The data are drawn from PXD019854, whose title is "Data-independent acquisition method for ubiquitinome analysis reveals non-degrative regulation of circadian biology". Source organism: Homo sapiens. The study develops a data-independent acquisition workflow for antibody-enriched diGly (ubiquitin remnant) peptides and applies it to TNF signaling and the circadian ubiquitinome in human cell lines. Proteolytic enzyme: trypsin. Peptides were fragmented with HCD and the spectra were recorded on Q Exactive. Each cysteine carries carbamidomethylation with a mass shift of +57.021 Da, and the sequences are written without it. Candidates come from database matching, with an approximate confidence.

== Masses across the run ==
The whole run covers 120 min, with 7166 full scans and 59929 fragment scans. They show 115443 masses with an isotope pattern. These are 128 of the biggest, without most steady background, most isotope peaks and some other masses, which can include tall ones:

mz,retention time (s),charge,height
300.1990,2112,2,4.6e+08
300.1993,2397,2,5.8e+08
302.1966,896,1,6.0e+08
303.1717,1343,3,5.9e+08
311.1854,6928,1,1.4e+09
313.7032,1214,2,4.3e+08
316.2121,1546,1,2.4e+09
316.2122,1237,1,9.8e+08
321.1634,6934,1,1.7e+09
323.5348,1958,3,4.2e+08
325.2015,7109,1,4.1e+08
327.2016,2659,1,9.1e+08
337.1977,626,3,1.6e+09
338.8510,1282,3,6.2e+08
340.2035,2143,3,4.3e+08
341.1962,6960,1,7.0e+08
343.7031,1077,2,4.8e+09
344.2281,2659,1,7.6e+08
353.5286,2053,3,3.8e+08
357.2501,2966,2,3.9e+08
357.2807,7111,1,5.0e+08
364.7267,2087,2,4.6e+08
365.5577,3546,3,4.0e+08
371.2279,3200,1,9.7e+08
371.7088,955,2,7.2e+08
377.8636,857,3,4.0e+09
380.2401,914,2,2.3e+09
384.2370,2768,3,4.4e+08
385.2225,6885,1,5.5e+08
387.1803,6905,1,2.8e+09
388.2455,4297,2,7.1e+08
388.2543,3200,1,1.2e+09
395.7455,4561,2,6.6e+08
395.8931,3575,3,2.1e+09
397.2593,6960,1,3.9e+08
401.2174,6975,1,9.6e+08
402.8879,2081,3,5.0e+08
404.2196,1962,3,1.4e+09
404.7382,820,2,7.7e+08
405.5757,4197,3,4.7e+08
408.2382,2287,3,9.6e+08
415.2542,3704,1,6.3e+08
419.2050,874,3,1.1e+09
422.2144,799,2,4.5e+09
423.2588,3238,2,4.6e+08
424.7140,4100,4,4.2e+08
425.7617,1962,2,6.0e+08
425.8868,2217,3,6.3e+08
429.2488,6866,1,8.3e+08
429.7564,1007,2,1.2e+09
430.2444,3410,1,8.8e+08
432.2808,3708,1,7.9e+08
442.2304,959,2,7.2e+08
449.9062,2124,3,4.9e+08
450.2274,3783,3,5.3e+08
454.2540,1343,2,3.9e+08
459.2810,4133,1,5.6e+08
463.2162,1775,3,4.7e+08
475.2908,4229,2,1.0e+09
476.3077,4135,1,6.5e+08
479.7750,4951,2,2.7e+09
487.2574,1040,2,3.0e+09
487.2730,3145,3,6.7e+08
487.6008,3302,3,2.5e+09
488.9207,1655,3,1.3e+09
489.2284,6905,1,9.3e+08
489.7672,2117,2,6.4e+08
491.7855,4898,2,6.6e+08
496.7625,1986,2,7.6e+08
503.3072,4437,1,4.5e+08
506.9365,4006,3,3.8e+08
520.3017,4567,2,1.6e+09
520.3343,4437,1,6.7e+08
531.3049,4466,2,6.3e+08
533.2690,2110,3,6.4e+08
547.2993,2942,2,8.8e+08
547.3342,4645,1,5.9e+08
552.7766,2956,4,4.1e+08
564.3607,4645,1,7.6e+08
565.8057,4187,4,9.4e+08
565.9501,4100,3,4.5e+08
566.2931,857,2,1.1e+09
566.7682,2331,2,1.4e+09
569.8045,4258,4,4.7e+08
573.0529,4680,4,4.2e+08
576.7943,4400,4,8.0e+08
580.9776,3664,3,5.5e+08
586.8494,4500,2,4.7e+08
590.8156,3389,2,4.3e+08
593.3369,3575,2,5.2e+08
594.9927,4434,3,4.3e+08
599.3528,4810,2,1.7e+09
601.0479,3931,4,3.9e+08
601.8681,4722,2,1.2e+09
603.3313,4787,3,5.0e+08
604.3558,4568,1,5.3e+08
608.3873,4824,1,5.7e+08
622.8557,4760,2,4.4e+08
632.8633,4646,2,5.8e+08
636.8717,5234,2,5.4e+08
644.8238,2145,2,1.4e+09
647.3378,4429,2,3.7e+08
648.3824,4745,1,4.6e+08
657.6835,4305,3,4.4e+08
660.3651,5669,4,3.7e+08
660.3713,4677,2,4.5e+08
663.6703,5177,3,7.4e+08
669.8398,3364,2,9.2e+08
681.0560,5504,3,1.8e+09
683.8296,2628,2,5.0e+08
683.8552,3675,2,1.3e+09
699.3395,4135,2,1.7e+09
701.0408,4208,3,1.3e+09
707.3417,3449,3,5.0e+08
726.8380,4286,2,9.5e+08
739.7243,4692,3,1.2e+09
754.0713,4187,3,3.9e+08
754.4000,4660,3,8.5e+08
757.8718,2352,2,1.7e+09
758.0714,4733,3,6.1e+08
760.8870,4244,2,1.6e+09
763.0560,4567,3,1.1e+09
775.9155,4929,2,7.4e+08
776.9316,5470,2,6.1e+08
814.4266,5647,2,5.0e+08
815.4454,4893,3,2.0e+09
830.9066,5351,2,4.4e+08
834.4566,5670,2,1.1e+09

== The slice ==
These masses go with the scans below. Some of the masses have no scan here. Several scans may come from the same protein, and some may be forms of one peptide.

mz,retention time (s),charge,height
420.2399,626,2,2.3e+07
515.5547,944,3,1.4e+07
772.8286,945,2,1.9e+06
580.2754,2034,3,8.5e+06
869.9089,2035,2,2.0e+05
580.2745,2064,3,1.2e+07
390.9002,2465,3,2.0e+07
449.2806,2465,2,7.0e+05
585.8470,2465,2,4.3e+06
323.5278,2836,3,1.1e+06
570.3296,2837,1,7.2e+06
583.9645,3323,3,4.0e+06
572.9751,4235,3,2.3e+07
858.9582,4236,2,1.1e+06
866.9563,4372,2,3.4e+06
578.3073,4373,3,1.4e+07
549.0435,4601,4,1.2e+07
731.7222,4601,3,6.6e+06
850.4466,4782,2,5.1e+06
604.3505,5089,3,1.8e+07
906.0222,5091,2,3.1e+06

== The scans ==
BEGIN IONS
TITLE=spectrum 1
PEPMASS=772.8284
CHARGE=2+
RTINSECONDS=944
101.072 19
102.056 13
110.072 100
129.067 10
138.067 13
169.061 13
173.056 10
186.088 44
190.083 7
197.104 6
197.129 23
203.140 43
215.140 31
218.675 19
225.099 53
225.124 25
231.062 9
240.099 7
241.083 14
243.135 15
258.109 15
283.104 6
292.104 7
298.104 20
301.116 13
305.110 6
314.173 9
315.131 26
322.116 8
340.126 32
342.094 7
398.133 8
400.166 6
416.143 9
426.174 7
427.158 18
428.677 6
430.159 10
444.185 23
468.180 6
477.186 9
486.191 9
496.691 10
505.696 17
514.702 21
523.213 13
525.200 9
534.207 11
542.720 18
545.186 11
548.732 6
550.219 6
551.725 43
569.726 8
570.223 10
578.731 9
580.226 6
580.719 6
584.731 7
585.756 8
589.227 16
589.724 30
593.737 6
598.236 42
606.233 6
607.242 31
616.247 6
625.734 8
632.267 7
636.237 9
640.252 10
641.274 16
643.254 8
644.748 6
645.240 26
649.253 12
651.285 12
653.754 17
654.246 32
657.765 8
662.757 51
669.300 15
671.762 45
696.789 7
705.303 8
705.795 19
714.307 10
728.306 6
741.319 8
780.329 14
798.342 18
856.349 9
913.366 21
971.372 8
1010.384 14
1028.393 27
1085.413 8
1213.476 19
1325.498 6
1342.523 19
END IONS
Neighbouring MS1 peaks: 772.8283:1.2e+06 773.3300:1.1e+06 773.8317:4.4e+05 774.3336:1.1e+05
Peak labels:
203.140	y2 +IA
225.099	b2 +HS
340.126	b3 +D
427.158	b4 +S
669.300	b5 +K[+114.0429]
798.342	b6 +E
913.366	b7 +D
1028.393	b8 +D
514.702	b8^2
1085.413	b9 +G
1213.476	b10 +Q
607.242	b10^2
1342.523	b11 +E
671.762	b11^2
728.306	b12^2 +I
314.173	y3-18
322.116	b3-18
651.285	b5-18
780.329	b6-18
1010.384	b8-18
505.696	b8-18^2
534.207	b9-18^2
598.236	b10-18^2
1325.498	b11-17
662.757	b11-18^2
197.104	a2
173.056	int(DG)
186.088	int(GQ)
215.140	int(EI-28)
225.124	int(EI-18)
231.062	int(DD)
240.099	int(QE-18)
243.135	int(EI)
258.109	int(QE)
301.116	int(DGQ)
315.131	int(GQE)
416.143	int(DDGQ)
430.159	int(DGQE)
101.072	Q immonium
102.056	E immonium
110.072	H immonium
Candidate: HSDSK[+114.0429]EDDGQEIA - confident

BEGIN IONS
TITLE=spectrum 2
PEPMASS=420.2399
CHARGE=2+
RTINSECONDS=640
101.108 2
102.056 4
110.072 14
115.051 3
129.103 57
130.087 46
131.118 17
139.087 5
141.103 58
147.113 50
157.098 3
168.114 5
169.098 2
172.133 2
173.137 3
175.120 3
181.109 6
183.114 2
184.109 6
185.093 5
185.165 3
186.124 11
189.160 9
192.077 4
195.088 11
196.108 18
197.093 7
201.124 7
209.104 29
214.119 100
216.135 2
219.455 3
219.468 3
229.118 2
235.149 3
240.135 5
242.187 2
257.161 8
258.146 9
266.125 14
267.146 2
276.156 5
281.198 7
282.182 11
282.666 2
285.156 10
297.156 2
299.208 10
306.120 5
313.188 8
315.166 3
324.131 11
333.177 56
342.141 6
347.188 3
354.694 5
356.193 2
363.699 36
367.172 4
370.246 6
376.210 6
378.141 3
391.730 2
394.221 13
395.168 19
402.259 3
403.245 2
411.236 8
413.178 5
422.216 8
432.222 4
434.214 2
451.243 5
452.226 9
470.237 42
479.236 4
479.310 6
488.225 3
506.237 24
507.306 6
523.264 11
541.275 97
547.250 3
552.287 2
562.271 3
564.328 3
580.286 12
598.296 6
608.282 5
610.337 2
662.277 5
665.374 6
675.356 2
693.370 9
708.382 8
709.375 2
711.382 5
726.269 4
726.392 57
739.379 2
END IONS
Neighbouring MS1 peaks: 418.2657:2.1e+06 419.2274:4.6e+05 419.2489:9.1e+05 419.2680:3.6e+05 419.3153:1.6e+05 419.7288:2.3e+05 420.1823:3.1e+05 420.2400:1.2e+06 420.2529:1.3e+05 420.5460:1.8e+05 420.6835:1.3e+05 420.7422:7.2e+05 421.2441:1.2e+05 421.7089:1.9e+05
Peak labels:
147.113	y1 +K
726.392	y6
363.699	y6^2
201.124	b2 +LS
315.166	b3 +N
452.226	b4 +H
580.286	b5 +Q
693.370	b6 +L
347.188	b6^2
129.103	y1-18
130.087	y1-17
242.187	y2-18
370.246	y3-18
507.306	y4-18
708.382	y6-18
354.694	y6-18^2
183.114	b2-18
297.156	b3-18
434.214	b4-18
562.271	b5-18
675.356	b6-18
552.287	a5
665.374	a6
411.236	p-18^2
101.108	K immonium
110.072	H immonium
Candidate: LSNHQLK - likely

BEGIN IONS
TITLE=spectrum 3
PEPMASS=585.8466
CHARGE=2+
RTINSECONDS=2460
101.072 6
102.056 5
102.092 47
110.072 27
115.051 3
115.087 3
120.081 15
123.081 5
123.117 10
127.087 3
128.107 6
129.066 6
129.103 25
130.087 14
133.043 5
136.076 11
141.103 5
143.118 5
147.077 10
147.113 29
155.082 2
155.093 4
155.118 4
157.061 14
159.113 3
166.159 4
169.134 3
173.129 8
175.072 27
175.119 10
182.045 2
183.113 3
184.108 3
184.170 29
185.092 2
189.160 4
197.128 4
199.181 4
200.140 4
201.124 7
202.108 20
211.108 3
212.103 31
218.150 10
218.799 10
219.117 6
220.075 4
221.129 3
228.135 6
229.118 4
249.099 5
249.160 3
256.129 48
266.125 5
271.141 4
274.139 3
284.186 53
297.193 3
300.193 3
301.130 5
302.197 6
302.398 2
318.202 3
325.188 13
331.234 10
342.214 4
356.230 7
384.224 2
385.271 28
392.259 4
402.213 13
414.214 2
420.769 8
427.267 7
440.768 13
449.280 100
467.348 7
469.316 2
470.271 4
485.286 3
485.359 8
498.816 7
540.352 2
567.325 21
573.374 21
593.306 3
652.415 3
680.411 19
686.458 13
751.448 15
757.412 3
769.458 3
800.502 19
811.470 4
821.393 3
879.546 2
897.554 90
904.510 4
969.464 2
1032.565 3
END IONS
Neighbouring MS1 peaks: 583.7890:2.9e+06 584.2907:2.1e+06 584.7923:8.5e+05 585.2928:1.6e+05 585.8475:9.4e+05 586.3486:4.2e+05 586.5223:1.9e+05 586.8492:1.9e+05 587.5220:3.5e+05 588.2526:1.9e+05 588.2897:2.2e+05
Peak labels:
147.113	y1 +K
218.150	y2 +A
331.234	y3 +L
573.374	y4 +K[+114.0429]
686.458	y5 +I
800.502	y6 +N
897.554	y7 +P
449.280	y7^2
498.816	y8^2 +V
175.072	b2 +SS
274.139	b3 +V
129.103	y1-18
130.087	y1-17
200.140	y2-18
201.124	y2-17
440.768	y7-17^2
157.061	b2-18
256.129	b3-18
147.077	a2
325.188	int(PNI)
427.267	int(K[+114.0429]LA)
469.316	int(IK[+114.0429]L)
470.271	int(NIK[+114.0429])
540.352	int(IK[+114.0429]LA)
567.325	int(PNIK[+114.0429])
680.411	int(PNIK[+114.0429]L)
751.448	int(PNIK[+114.0429]LA)
Candidate: SSVPNIK[+114.0429]LAK - confident

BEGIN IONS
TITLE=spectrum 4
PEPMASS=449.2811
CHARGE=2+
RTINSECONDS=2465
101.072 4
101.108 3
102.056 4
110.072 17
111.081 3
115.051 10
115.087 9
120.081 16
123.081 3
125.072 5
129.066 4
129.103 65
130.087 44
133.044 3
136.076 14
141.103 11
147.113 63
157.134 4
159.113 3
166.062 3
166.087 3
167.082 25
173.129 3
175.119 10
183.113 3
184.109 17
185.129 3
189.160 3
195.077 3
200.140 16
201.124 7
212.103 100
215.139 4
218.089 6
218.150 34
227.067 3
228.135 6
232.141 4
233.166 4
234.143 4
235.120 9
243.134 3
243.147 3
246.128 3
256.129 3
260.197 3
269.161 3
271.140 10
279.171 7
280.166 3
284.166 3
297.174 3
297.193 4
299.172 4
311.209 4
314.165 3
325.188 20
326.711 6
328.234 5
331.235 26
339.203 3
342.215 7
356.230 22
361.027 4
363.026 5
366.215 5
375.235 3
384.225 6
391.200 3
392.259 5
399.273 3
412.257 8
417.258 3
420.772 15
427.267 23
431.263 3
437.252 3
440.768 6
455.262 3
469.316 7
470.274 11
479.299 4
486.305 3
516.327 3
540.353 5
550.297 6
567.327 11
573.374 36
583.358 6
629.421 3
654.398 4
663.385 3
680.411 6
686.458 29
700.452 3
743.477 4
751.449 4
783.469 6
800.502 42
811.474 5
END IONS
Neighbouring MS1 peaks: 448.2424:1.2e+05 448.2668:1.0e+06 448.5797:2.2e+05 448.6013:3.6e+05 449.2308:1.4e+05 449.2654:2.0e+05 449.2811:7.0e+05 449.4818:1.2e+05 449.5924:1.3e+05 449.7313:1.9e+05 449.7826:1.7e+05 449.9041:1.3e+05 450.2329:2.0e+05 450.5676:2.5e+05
Compared with scan 3, this peptide measures about 273.13 Da lighter. The two peak together, so the shorter may have broken off the longer in the ion source. The peaks in common include that scan's y1, y2, y3, y4, y5 and y6.
Peak labels:
147.113	y1 +K
218.150	y2 +A
331.235	y3 +L
573.374	y4 +K[+114.0429]
686.458	y5 +I
800.502	y6 +N
212.103	b2 +PN
325.188	b3 +I
567.327	b4 +K[+114.0429]
284.166	b4^2
680.411	b5 +L
751.449	b6 +A
129.103	y1-18
130.087	y1-17
200.140	y2-18
201.124	y2-17
783.469	y6-17
195.077	b2-17
550.297	b4-17
663.385	b5-17
184.109	a2
297.193	a3
440.768	p-17^2
157.134	int(LA-28)
185.129	int(LA)
228.135	int(NI)
328.234	int(IK[+114.0429]-28)
356.230	int(IK[+114.0429])
427.267	int(K[+114.0429]LA)
469.316	int(IK[+114.0429]L)
470.274	int(NIK[+114.0429])
540.353	int(IK[+114.0429]LA)
583.358	int(NIK[+114.0429]L)
101.108	K immonium
Candidate: PNIK[+114.0429]LAK - confident

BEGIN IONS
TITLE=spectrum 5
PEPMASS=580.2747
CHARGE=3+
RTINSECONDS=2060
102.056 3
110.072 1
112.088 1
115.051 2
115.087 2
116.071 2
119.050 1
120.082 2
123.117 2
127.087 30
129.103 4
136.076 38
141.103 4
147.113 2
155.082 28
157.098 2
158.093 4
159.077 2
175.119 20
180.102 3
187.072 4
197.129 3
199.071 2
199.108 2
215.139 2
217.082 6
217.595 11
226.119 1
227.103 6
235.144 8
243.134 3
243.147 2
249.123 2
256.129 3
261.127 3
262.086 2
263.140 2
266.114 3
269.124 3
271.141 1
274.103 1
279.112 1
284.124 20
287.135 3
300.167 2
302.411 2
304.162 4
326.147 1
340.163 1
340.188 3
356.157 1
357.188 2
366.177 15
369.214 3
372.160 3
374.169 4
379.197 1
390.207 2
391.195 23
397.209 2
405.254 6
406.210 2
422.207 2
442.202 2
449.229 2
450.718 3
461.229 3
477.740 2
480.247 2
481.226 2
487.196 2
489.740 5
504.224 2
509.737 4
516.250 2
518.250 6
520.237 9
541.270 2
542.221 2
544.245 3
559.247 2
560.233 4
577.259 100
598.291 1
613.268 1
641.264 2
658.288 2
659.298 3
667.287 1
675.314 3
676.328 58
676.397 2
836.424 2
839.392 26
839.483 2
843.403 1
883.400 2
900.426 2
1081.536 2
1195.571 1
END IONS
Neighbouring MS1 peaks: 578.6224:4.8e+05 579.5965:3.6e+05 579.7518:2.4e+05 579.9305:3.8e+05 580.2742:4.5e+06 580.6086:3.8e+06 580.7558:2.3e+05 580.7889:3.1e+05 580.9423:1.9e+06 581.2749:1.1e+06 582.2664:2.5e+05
Peak labels:
175.119	y1 +R
304.162	y2 +E
391.195	y3 +S
520.237	y4 +E
577.259	y5 +G
676.328	y6 +V
839.392	y7 +Y
1081.536	y8 +K[+114.0429]
541.270	y8^2
1195.571	y9 +N
598.291	y9^2
155.082	b2 +GP
284.124	b3 +E
397.209	b4 +L
544.245	b5 +M[+15.9949]
658.288	b6 +N
900.426	b7 +K[+114.0429]
450.718	b7^2
158.093	y1-17
287.135	y2-17
374.169	y3-17
559.247	y5-18
560.233	y5-17
659.298	y6-17
266.114	b3-18
379.197	b4-18
480.247	b5-64
641.264	b6-17
836.424	b7-64
883.400	b7-17
442.202	b7-17^2
127.087	a2
256.129	a3
369.214	a4
516.250	a5
129.103	int(VG-28)
157.098	int(VG)
159.077	int(GE-28)
187.072	int(GE)
199.071	int(ES-18)
199.108	int(PE-28)
215.139	int(EL-28)
217.082	int(ES)
227.103	int(PE)
235.144	int(YV-28)
243.134	int(EL)
261.127	int(LM[+15.9949])
262.086	int(M[+15.9949]N)
263.140	int(YV)
274.103	int(GES)
340.188	int(PEL)
357.188	int(NK[+114.0429])
406.210	int(K[+114.0429]Y)
504.224	int(M[+15.9949]NK[+114.0429])
667.287	int(M[+15.9949]NK[+114.0429]Y)
843.403	int(PELM[+15.9949]NK[+114.0429])
102.056	E immonium
112.088	R-17 immonium
136.076	Y immonium
Candidate: GPELM[+15.9949]NK[+114.0429]YVGESER - confident

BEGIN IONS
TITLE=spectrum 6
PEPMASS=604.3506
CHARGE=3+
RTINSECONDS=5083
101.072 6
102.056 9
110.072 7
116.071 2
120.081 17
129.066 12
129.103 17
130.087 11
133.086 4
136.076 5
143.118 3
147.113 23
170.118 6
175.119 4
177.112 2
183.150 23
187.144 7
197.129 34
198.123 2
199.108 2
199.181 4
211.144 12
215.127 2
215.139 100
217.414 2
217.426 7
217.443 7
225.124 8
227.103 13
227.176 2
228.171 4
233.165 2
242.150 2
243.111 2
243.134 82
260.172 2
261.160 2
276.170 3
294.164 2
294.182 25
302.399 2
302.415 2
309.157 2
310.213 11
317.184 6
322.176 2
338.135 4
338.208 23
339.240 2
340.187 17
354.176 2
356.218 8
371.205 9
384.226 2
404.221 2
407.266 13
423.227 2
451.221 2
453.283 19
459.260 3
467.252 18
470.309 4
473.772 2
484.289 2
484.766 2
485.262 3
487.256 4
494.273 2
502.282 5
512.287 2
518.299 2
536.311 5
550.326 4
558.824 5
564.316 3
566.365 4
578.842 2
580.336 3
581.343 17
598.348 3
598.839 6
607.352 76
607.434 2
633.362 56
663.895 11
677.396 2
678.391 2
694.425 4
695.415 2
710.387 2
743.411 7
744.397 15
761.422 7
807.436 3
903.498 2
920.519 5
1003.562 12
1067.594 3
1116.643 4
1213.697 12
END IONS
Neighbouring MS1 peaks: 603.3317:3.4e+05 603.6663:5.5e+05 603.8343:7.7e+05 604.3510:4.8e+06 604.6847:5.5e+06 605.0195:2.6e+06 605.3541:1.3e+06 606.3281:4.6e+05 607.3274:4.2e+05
Peak labels:
147.113	y1 +K
294.182	y2 +F
407.266	y3 +L
536.311	y4 +E
633.362	y5 +P
317.184	y5^2
761.422	y6 +Q
1003.562	y7 +K[+114.0429]
502.282	y7^2
1116.643	y8 +L
558.824	y8^2
1213.697	y9 +P
607.352	y9^2
663.895	y10^2 +L
243.134	b2 +EI
356.218	b3 +I
485.262	b4 +E
598.348	b5 +L
129.103	y1-18
130.087	y1-17
276.170	y2-18
518.299	y4-18
743.411	y6-18
744.397	y6-17
598.839	y9-17^2
225.124	b2-18
338.208	b3-18
467.252	b4-18
580.336	b5-18
102.056	a1
215.139	a2
183.150	int(LP-28)
199.108	int(PE-28)
199.181	int(II-28)
211.144	int(LP)
227.103	int(PE)
227.176	int(II)
233.165	int(LF-28)
261.160	int(LF)
322.176	int(ELP-18)
340.187	int(ELP)
371.205	int(K[+114.0429]Q)
453.283	int(PLK[+114.0429])
484.289	int(LK[+114.0429]Q)
487.256	int(PELF)
566.365	int(LPLK[+114.0429])
581.343	int(PLK[+114.0429]Q)
678.391	int(PLK[+114.0429]QP)
807.436	int(PLK[+114.0429]QPE)
101.072	Q immonium
120.081	F immonium
Candidate: EIIELPLK[+114.0429]QPELFK - confident

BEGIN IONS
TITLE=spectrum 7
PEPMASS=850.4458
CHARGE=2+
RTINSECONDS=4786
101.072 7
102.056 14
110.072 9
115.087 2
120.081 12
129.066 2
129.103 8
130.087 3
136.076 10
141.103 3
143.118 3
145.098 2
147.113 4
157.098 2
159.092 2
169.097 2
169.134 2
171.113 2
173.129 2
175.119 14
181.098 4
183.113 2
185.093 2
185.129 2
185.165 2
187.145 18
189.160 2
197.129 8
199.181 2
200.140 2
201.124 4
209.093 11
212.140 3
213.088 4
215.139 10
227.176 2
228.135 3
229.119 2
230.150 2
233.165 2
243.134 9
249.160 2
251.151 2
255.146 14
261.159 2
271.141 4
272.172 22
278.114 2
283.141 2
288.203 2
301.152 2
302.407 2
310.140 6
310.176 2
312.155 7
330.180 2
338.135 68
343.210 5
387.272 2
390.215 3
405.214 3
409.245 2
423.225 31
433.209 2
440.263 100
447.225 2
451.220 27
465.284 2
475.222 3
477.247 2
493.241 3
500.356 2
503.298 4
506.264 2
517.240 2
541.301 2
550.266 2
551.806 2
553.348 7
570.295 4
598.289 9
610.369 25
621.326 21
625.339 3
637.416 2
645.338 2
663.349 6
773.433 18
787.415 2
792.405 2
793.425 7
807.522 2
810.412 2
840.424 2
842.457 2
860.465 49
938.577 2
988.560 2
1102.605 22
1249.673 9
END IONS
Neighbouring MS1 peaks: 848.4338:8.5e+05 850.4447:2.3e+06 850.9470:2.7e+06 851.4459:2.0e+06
Peak labels:
175.119	y1 +R
272.172	y2 +P
343.210	y3 +A
440.263	y4 +P
553.348	y5 +I
610.369	y6 +G
773.433	y7 +Y
860.465	y8 +S
1102.605	y9 +K[+114.0429]
551.806	y9^2
1249.673	y10 +F
625.339	y10^2
209.093	b2 +[-17.0265]-QP
338.135	b3 +E
451.220	b4 +L
598.289	b5 +F
840.424	b6 +K[+114.0429]
255.146	y2-17
842.457	y8-18
433.209	b4-18
181.098	a2
310.140	a3
423.225	a4
570.295	a5
141.103	int(PA-28)
143.118	int(GI-28)
169.097	int(PA)
171.113	int(GI)
215.139	int(EL-28)
233.165	int(LF-28)
243.134	int(EL)
261.159	int(LF)
330.180	int(K[+114.0429]S)
390.215	int(FK[+114.0429])
477.247	int(FK[+114.0429]S)
493.241	int(K[+114.0429]SY)
503.298	int(LFK[+114.0429])
550.266	int(K[+114.0429]SYG)
101.072	Q immonium
102.056	E immonium
120.081	F immonium
136.076	Y immonium
Candidate: [-17.0265]-QPELFK[+114.0429]SYGIPAPR - confident

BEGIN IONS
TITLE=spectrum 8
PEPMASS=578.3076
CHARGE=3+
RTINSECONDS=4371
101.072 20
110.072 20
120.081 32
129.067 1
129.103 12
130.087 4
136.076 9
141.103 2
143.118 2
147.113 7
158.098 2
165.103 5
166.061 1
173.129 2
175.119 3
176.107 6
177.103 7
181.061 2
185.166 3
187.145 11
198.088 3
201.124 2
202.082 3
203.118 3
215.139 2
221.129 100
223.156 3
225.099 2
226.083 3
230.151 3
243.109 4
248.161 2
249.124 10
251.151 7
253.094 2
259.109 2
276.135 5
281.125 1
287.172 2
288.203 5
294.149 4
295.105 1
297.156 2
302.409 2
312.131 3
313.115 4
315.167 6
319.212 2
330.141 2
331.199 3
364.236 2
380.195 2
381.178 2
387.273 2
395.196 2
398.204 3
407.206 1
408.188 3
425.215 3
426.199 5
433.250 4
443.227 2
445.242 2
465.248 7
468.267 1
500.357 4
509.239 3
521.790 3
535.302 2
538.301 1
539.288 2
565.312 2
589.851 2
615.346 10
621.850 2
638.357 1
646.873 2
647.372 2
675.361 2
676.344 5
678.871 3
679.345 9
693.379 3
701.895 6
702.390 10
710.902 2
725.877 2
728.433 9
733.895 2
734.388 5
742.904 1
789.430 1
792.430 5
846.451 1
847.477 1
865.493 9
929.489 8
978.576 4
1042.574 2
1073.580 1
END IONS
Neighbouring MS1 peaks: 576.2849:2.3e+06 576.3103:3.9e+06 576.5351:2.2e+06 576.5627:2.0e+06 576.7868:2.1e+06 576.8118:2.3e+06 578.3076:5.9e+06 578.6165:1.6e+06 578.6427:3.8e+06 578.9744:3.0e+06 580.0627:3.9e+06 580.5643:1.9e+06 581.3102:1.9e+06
Peak labels:
147.113	y1 +K
294.149	y2 +M[+15.9949]
395.196	y3 +T
509.239	y4 +N
679.345	y6 +GL
792.430	y7 +L
929.489	y8 +H
465.248	y8^2
1042.574	y9 +I
521.790	y9^2
621.850	y11^2 +SL
678.871	y12^2 +N
742.904	y13^2 +Q
249.124	b2 +TF
129.103	y1-18
130.087	y1-17
230.151	y2-64
331.199	y3-64
445.242	y4-64
615.346	y6-64
728.433	y7-64
865.493	y8-64
433.250	y8-64^2
978.576	y9-64
589.851	y11-64^2
646.873	y12-64^2
710.902	y13-64^2
733.895	y13-18^2
734.388	y13-17^2
221.129	a2
173.129	int(SL-28)
201.124	int(SL)
202.082	int(NS)
223.156	int(IH-28)
243.109	int(QN)
251.151	int(IH)
276.135	int(FQ)
297.156	int(NSL-18)
312.131	int(QNS-18)
315.167	int(NSL)
330.141	int(QNS)
364.236	int(LIH)
443.227	int(QNSL)
101.072	Q immonium
110.072	H immonium
120.081	F immonium
647.372	y12-64^2 13C
Candidate: TFQNSLIHLGLNTM[+15.9949]K - confident

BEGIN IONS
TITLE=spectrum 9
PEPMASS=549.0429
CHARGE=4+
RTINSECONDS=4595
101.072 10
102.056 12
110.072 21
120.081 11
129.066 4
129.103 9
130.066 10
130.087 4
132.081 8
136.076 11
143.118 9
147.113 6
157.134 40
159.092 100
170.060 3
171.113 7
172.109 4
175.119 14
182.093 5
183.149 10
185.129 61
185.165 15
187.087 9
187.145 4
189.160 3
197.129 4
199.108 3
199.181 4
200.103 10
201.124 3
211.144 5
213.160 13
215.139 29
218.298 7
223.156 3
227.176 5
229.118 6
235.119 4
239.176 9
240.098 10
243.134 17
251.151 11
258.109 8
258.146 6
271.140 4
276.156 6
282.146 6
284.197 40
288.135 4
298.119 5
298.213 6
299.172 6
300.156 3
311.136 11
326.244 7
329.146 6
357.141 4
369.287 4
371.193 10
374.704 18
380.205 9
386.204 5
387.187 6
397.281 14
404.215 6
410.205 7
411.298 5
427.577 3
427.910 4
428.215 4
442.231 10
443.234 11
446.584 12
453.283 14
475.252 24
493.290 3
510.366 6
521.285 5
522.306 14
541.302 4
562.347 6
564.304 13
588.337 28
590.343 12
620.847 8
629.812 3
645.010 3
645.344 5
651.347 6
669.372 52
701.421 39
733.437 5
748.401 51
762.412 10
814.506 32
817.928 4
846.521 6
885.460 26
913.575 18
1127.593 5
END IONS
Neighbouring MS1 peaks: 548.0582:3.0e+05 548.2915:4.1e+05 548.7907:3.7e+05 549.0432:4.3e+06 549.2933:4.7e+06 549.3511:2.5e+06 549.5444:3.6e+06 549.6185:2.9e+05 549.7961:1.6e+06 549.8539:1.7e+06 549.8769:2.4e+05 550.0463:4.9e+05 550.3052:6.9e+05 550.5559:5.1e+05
Peak labels:
175.119	y1 +R
522.306	y4 +SFI
651.347	y5 +E
748.401	y6 +P
374.704	y6^2
885.460	y7 +H
443.234	y7^2
1127.593	y8 +K[+114.0429]
564.304	y8^2
620.847	y9^2 +L
669.372	y10^2 +P
446.584	y10^3
762.412	y11^2 +W
243.134	b2 +LE
371.193	b3 +Q
442.231	b4 +A
541.302	b5 +V
817.928	y12-18^2
215.139	a2
282.146	int(AVE-18)
299.172	int(QAV)
300.156	int(AVE)
311.136	int(EQA-18)
329.146	int(EQA)
428.215	int(EQAV)
453.283	int(PLK[+114.0429])
493.290	int(LK[+114.0429]H)
590.343	int(PLK[+114.0429]H)
101.072	Q immonium
102.056	E immonium
110.072	H immonium
120.081	F immonium
159.092	W immonium
Candidate: LEQAVEWPLK[+114.0429]HPESFIR - confident

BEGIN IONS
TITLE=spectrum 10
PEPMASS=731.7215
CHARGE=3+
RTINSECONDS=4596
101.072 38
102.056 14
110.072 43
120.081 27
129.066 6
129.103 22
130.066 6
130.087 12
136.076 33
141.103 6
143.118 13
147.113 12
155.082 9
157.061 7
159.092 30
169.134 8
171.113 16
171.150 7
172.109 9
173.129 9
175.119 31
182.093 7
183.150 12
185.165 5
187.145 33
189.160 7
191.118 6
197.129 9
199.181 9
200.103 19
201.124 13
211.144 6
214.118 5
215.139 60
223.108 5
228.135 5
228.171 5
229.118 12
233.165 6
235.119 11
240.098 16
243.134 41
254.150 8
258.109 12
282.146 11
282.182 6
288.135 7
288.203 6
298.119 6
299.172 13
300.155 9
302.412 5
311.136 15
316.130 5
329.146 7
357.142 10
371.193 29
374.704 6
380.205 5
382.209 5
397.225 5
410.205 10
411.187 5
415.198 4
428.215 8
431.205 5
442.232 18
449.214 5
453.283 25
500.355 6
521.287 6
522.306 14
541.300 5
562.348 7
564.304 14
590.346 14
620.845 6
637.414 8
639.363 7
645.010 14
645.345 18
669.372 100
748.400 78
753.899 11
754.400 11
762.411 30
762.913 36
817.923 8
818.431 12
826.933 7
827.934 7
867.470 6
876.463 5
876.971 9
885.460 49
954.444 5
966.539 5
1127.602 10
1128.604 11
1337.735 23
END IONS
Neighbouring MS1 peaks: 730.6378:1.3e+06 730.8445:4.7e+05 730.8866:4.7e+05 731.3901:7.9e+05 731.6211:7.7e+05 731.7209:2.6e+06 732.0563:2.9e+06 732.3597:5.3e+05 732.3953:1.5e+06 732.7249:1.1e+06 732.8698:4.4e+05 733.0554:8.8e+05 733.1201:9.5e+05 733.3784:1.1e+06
The same neutral mass as scan 9, in a different charge state and at about the same time. Recurring here: scan 9's y6, y6^2, y7, y8, y8^2, y9^2, y10^2 and y11^2.
Peak labels:
175.119	y1 +R
288.203	y2 +I
522.306	y4 +SF
748.400	y6 +PE
374.704	y6^2
885.460	y7 +H
1127.602	y8 +K[+114.0429]
564.304	y8^2
620.845	y9^2 +L
1337.735	y10 +P
669.372	y10^2
762.411	y11^2 +W
826.933	y12^2 +E
876.463	y13^2 +V
243.134	b2 +LE
371.193	b3 +Q
442.232	b4 +A
541.300	b5 +V
753.899	y11-17^2
817.923	y12-18^2
867.470	y13-18^2
215.139	a2
143.118	int(AV-28)
171.113	int(AV)
172.109	int(QA-28)
183.150	int(PL-28)
200.103	int(QA)
201.124	int(VE-28)
211.144	int(PL)
229.118	int(VE)
235.119	int(HP)
240.098	int(EQ-18)
258.109	int(EQ)
282.146	int(AVE-18)
288.135	int(EW-28)
298.119	int(EW-18)
299.172	int(QAV)
300.155	int(AVE)
311.136	int(EQA-18)
316.130	int(EW)
329.146	int(EQA)
380.205	int(K[+114.0429]H)
397.225	int(WPL)
415.198	int(VEW)
428.215	int(EQAV)
453.283	int(PLK[+114.0429])
590.346	int(PLK[+114.0429]H)
639.363	int(WPLK[+114.0429])
101.072	Q immonium
102.056	E immonium
110.072	H immonium
120.081	F immonium
159.092	W immonium
754.400	y11-17^2 13C
762.913	y11^2 13C
818.431	y12-18^2 13C
876.971	y13^2 13C
1128.604	y8 13C
Candidate: LEQAVEWPLK[+114.0429]HPESFIR - confident

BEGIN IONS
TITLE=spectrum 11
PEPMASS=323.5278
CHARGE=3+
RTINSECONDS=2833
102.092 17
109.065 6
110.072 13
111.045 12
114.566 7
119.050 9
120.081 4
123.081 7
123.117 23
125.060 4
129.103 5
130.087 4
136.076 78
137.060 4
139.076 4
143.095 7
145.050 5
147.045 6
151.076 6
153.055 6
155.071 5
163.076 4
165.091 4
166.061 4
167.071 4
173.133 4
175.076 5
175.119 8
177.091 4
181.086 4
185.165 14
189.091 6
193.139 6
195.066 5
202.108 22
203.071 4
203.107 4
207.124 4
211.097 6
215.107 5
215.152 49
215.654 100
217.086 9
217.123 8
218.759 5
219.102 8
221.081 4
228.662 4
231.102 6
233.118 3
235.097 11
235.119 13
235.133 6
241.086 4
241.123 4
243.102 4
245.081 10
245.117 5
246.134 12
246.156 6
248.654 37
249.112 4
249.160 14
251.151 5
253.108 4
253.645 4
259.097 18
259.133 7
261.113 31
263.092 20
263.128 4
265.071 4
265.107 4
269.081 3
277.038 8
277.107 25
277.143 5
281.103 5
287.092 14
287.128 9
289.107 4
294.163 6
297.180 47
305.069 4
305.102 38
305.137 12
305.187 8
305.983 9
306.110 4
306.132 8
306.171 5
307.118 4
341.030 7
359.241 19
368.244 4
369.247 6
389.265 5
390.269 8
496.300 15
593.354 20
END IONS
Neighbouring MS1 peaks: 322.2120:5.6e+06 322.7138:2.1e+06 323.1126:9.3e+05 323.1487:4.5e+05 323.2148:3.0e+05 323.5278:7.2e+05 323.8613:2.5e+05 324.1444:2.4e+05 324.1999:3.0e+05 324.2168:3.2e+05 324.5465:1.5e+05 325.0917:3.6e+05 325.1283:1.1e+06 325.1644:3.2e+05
Peak labels:
175.119	y1 +R
246.156	y2 +A
359.241	y3 +L
496.300	y4 +H
248.654	y4^2
593.354	y5 +P
297.180	y5^2
249.160	a2
110.072	H immonium
136.076	Y immonium
Candidate: YIVPHLAR - confident

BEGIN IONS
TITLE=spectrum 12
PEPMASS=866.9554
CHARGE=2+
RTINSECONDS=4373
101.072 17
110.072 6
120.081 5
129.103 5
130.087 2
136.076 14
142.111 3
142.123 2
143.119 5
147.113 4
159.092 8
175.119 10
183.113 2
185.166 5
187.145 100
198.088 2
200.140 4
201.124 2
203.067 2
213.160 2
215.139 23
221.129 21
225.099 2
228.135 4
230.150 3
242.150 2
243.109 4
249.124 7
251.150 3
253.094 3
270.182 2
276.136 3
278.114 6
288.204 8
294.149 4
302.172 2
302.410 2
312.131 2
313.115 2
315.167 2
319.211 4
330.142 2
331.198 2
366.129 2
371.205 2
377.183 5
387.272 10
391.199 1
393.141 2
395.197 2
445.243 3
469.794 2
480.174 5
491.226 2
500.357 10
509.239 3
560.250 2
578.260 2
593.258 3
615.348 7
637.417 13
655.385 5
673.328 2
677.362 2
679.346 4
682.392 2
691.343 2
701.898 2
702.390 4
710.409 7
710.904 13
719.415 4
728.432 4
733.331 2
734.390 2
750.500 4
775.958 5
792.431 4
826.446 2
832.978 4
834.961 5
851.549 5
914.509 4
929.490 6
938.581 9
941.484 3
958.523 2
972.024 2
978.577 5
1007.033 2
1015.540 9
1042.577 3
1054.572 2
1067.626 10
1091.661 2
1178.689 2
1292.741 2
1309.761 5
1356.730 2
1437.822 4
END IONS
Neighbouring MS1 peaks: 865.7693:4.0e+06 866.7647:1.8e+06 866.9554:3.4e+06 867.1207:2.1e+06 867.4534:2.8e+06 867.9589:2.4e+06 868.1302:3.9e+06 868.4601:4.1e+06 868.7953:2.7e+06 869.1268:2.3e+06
Same neutral mass as scan 8, at another charge and at about the same time. The peaks in common include scan 8's y1, y2, y3, y4, y6, y7, y8 and y9.
Peak labels:
147.113	y1 +K
294.149	y2 +M[+15.9949]
395.197	y3 +T
509.239	y4 +N
679.346	y6 +GL
792.431	y7 +L
929.490	y8 +H
1042.577	y9 +I
1356.730	y12 +NSL
249.124	b2 +TF
377.183	b3 +Q
491.226	b4 +N
578.260	b5 +S
691.343	b6 +L
941.484	b8 +IH
1054.572	b9 +L
129.103	y1-18
130.087	y1-17
230.150	y2-64
276.136	y2-18
331.198	y3-64
445.243	y4-64
615.348	y6-64
728.432	y7-64
978.577	y9-64
1091.661	y10-64
1178.689	y11-64
1292.741	y12-64
734.390	y13-17^2
560.250	b5-18
673.328	b6-18
221.129	a2
834.961	p-64^2
101.072	Q immonium
110.072	H immonium
120.081	F immonium
Candidate: TFQNSLIHLGLNTM[+15.9949]K - confident

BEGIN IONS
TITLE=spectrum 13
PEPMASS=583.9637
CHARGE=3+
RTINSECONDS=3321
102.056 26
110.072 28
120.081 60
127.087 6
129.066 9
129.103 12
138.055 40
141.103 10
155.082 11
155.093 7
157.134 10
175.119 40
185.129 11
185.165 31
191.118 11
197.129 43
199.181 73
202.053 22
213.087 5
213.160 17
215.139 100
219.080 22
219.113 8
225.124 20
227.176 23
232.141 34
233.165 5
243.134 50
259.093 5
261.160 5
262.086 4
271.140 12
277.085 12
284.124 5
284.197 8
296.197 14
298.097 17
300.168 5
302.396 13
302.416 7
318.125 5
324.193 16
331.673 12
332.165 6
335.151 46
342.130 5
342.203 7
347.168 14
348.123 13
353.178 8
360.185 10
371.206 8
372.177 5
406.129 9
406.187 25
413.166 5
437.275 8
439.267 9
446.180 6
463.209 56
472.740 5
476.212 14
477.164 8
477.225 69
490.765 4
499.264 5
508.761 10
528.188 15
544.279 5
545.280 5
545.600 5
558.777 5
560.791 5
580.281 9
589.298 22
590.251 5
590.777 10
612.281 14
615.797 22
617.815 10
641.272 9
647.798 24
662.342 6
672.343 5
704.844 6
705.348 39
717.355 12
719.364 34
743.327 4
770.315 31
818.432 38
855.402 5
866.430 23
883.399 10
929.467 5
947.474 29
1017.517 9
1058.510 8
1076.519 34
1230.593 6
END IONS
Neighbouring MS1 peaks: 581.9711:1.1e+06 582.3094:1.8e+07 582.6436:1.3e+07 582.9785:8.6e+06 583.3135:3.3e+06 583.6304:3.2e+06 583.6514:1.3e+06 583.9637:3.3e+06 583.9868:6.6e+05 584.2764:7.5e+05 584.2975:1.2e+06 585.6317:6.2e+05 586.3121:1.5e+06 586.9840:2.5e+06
Peak labels:
175.119	y1 +R
335.151	y2 +C
463.209	y3 +Q
705.348	y4 +K[+114.0429]
353.178	y4^2
818.432	y5 +L
947.474	y6 +E
1076.519	y7 +E
612.281	y8^2 +M[+15.9949]
647.798	y9^2 +A
243.134	b2 +EL
342.203	b3 +V
318.125	y2-17
446.180	y3-17
929.467	y6-18
1058.510	y7-18
580.281	y8-64^2
1230.593	y9-64
615.797	y9-64^2
225.124	b2-18
324.193	b3-18
437.275	b4-18
102.056	a1
215.139	a2
284.197	int(VIA)
332.165	int(IAM[+15.9949])
348.123	int(AM[+15.9949]E)
372.177	int(EEL)
406.129	int(M[+15.9949]EE)
477.164	int(AM[+15.9949]EE)
Candidate: ELVIAM[+15.9949]EELK[+114.0429]QCR at M+1 - confident

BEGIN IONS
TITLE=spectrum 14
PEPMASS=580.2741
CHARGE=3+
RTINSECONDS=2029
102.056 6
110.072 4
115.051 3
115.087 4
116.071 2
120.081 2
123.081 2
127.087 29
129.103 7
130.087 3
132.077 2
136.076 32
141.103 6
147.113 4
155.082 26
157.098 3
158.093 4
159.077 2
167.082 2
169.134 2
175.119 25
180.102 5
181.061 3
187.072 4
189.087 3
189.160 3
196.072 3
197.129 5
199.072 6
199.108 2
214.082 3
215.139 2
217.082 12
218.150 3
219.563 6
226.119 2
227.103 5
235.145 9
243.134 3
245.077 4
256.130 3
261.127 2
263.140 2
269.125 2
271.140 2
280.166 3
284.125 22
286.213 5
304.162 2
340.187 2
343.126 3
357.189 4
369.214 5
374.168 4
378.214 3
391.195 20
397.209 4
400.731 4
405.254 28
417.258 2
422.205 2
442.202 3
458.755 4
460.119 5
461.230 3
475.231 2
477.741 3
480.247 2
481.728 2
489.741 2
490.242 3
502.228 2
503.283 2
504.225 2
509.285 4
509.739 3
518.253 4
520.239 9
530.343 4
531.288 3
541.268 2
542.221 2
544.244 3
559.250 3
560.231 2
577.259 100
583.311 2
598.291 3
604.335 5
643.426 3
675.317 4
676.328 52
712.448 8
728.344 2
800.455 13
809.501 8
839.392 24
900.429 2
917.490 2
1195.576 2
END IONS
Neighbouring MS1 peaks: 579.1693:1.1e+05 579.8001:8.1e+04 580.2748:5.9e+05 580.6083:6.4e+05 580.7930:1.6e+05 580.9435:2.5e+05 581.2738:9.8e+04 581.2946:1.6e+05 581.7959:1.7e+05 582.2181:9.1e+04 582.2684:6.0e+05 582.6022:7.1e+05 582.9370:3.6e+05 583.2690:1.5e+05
The same precursor as scan 5. Recurring here: scan 5's y3, y4, y5, y6, y7, y8^2, y9 and y9^2.
Peak labels:
175.119	y1 +R
304.162	y2 +E
391.195	y3 +S
520.239	y4 +E
577.259	y5 +G
676.328	y6 +V
839.392	y7 +Y
541.268	y8^2 +K[+114.0429]
1195.576	y9 +N
598.291	y9^2
728.344	y11^2 +LM[+15.9949]
155.082	b2 +GP
284.125	b3 +E
397.209	b4 +L
544.244	b5 +M[+15.9949]
900.429	b7 +NK[+114.0429]
158.093	y1-17
374.168	y3-17
502.228	y4-18
559.250	y5-18
560.231	y5-17
480.247	b5-64
442.202	b7-17^2
127.087	a2
256.130	a3
369.214	a4
129.103	int(VG-28)
157.098	int(VG)
159.077	int(GE-28)
187.072	int(GE)
189.087	int(ES-28)
199.072	int(ES-18)
199.108	int(PE-28)
215.139	int(EL-28)
217.082	int(ES)
227.103	int(PE)
235.145	int(YV-28)
243.134	int(EL)
261.127	int(LM[+15.9949])
263.140	int(YV)
340.187	int(PEL)
357.189	int(NK[+114.0429])
504.225	int(M[+15.9949]NK[+114.0429])
102.056	E immonium
136.076	Y immonium
Candidate: GPELM[+15.9949]NK[+114.0429]YVGESER - confident

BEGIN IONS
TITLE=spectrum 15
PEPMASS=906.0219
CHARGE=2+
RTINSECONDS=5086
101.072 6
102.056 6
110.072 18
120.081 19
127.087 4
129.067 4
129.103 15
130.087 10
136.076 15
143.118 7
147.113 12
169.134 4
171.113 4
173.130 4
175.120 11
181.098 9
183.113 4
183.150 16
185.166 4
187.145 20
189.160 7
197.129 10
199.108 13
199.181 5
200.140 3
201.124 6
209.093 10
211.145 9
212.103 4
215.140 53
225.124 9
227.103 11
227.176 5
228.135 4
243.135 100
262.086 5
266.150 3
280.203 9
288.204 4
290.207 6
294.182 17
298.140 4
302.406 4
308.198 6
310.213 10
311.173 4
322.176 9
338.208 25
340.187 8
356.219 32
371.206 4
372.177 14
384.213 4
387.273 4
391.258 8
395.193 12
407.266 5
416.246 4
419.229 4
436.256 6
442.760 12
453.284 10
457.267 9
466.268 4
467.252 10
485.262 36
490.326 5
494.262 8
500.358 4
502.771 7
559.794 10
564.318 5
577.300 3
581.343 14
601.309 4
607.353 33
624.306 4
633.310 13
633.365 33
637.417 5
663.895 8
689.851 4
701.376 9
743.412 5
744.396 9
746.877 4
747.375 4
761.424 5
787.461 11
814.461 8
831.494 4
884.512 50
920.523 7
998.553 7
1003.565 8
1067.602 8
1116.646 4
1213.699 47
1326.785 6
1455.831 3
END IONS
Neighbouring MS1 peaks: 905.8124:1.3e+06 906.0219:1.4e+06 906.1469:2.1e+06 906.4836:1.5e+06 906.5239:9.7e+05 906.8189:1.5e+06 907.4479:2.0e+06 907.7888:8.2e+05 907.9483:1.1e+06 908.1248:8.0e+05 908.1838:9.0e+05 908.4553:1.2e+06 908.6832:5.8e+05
The same neutral mass as scan 6, at another charge and at about the same time. Shared peaks include scan 6's y3, y5, y6, y7, y8, y9, y9^2 and y10^2.
Peak labels:
147.113	y1 +K
294.182	y2 +F
407.266	y3 +L
633.365	y5 +PE
761.424	y6 +Q
1003.565	y7 +K[+114.0429]
1116.646	y8 +L
1213.699	y9 +P
607.353	y9^2
1326.785	y10 +L
663.895	y10^2
1455.831	y11 +E
243.135	b2 +EI
356.219	b3 +I
485.262	b4 +E
129.103	y1-18
130.087	y1-17
743.412	y6-18
744.396	y6-17
225.124	b2-18
338.208	b3-18
467.252	b4-18
102.056	a1
215.140	a2
457.267	a4
183.150	int(LP-28)
199.108	int(PE-28)
199.181	int(II-28)
209.093	int(PE-18)
211.145	int(LP)
227.103	int(PE)
227.176	int(II)
322.176	int(ELP-18)
340.187	int(ELP)
371.206	int(K[+114.0429]Q)
453.284	int(PLK[+114.0429])
581.343	int(PLK[+114.0429]Q)
101.072	Q immonium
120.081	F immonium
Candidate: EIIELPLK[+114.0429]QPELFK - confident

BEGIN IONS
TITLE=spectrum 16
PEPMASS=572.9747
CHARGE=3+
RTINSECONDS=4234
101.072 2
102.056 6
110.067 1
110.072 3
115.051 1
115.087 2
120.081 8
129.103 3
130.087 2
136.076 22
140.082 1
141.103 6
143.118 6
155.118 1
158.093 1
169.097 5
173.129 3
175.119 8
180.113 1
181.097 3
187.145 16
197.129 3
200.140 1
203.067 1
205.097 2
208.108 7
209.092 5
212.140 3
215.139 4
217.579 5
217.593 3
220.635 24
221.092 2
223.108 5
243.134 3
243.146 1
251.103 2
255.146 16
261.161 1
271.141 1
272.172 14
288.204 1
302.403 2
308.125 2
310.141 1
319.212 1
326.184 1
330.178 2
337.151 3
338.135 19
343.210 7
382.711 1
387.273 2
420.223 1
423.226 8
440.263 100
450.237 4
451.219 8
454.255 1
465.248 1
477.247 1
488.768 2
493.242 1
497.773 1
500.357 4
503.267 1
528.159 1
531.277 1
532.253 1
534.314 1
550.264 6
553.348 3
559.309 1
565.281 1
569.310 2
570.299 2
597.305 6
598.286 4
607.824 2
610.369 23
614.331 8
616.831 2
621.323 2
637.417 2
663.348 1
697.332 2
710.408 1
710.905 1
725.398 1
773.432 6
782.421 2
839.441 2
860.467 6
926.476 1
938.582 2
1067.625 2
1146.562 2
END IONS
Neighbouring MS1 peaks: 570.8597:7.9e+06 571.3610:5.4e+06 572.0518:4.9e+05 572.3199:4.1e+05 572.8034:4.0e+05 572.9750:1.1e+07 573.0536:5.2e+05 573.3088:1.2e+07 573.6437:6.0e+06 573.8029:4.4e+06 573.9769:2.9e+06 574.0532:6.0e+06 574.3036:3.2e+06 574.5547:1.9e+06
Compared with scan 7, this peptide measures about 17.03 Da heavier. Recurring here: that scan's y1, y2, y3, y4, y5, y6, y7 and y8.
Peak labels:
175.119	y1 +R
272.172	y2 +P
343.210	y3 +A
440.263	y4 +P
220.635	y4^2
553.348	y5 +I
610.369	y6 +G
773.432	y7 +Y
860.467	y8 +S
158.093	y1-17
255.146	y2-17
326.184	y3-17
616.831	y10-17^2
208.108	b2-18
209.092	b2-17
337.151	b3-18
338.135	b3-17
450.237	b4-18
451.219	b4-17
597.305	b5-18
598.286	b5-17
839.441	b6-18
420.223	b6-18^2
926.476	b7-18
1146.562	b9-18
101.072	a1
141.103	int(PA-28)
169.097	int(PA)
215.139	int(EL-28)
221.092	int(YG)
223.108	int(SY-28)
243.134	int(EL)
251.103	int(SY)
261.161	int(LF)
308.125	int(SYG)
330.178	int(K[+114.0429]S)
477.247	int(FK[+114.0429]S)
493.242	int(K[+114.0429]SY)
550.264	int(K[+114.0429]SYG)
102.056	E immonium
120.081	F immonium
136.076	Y immonium
Candidate: QPELFK[+114.0429]SYGIPAPR - confident

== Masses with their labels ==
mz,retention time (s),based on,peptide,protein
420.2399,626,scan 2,LSNHQLK (uncertain),-
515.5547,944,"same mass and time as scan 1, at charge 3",HSDSK[+114.0429]EDDGQEIA,CD276
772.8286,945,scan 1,HSDSK[+114.0429]EDDGQEIA,CD276
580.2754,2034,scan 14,GPELM[+15.9949]NK[+114.0429]YVGESER,AFG2A
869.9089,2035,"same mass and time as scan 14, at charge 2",GPELM[+15.9949]NK[+114.0429]YVGESER,AFG2A
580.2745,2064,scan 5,GPELM[+15.9949]NK[+114.0429]YVGESER,AFG2A
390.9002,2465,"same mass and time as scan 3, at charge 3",SSVPNIK[+114.0429]LAK,CLDN12
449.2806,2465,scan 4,PNIK[+114.0429]LAK,CLDN12
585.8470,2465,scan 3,SSVPNIK[+114.0429]LAK,CLDN12
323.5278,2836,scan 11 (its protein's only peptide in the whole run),YIVPHLAR,BTBD3 (rests on one peptide)
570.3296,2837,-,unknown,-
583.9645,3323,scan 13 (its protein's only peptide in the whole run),ELVIAM[+15.9949]EELK[+114.0429]QCR at M+1,EXOC6B (rests on one peptide)
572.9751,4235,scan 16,QPELFK[+114.0429]SYGIPAPR,AFG2A
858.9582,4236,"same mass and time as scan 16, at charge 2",QPELFK[+114.0429]SYGIPAPR,AFG2A
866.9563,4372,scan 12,TFQNSLIHLGLNTM[+15.9949]K,AFG2A
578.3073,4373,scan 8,TFQNSLIHLGLNTM[+15.9949]K,AFG2A
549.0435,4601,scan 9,LEQAVEWPLK[+114.0429]HPESFIR,AFG2A
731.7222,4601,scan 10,LEQAVEWPLK[+114.0429]HPESFIR,AFG2A
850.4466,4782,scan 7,[-17.0265]-QPELFK[+114.0429]SYGIPAPR,AFG2A
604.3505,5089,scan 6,EIIELPLK[+114.0429]QPELFK,AFG2A
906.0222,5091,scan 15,EIIELPLK[+114.0429]QPELFK,AFG2A

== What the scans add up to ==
- Scans 3 and 4: 2 peptides of Claudin-12 (CLDN12, P56749). These scans cover residues 115-124 of its 244 residues.
- Scans 5, 6, 7, 8, 9, 10, 12, 14, 15 and 16: 5 peptides of ATPase family gene 2 protein homolog A (AFG2A, Q8NB90). These scans cover residues 62-76, 367-388, 639-655 and 694-707 of its 893 residues.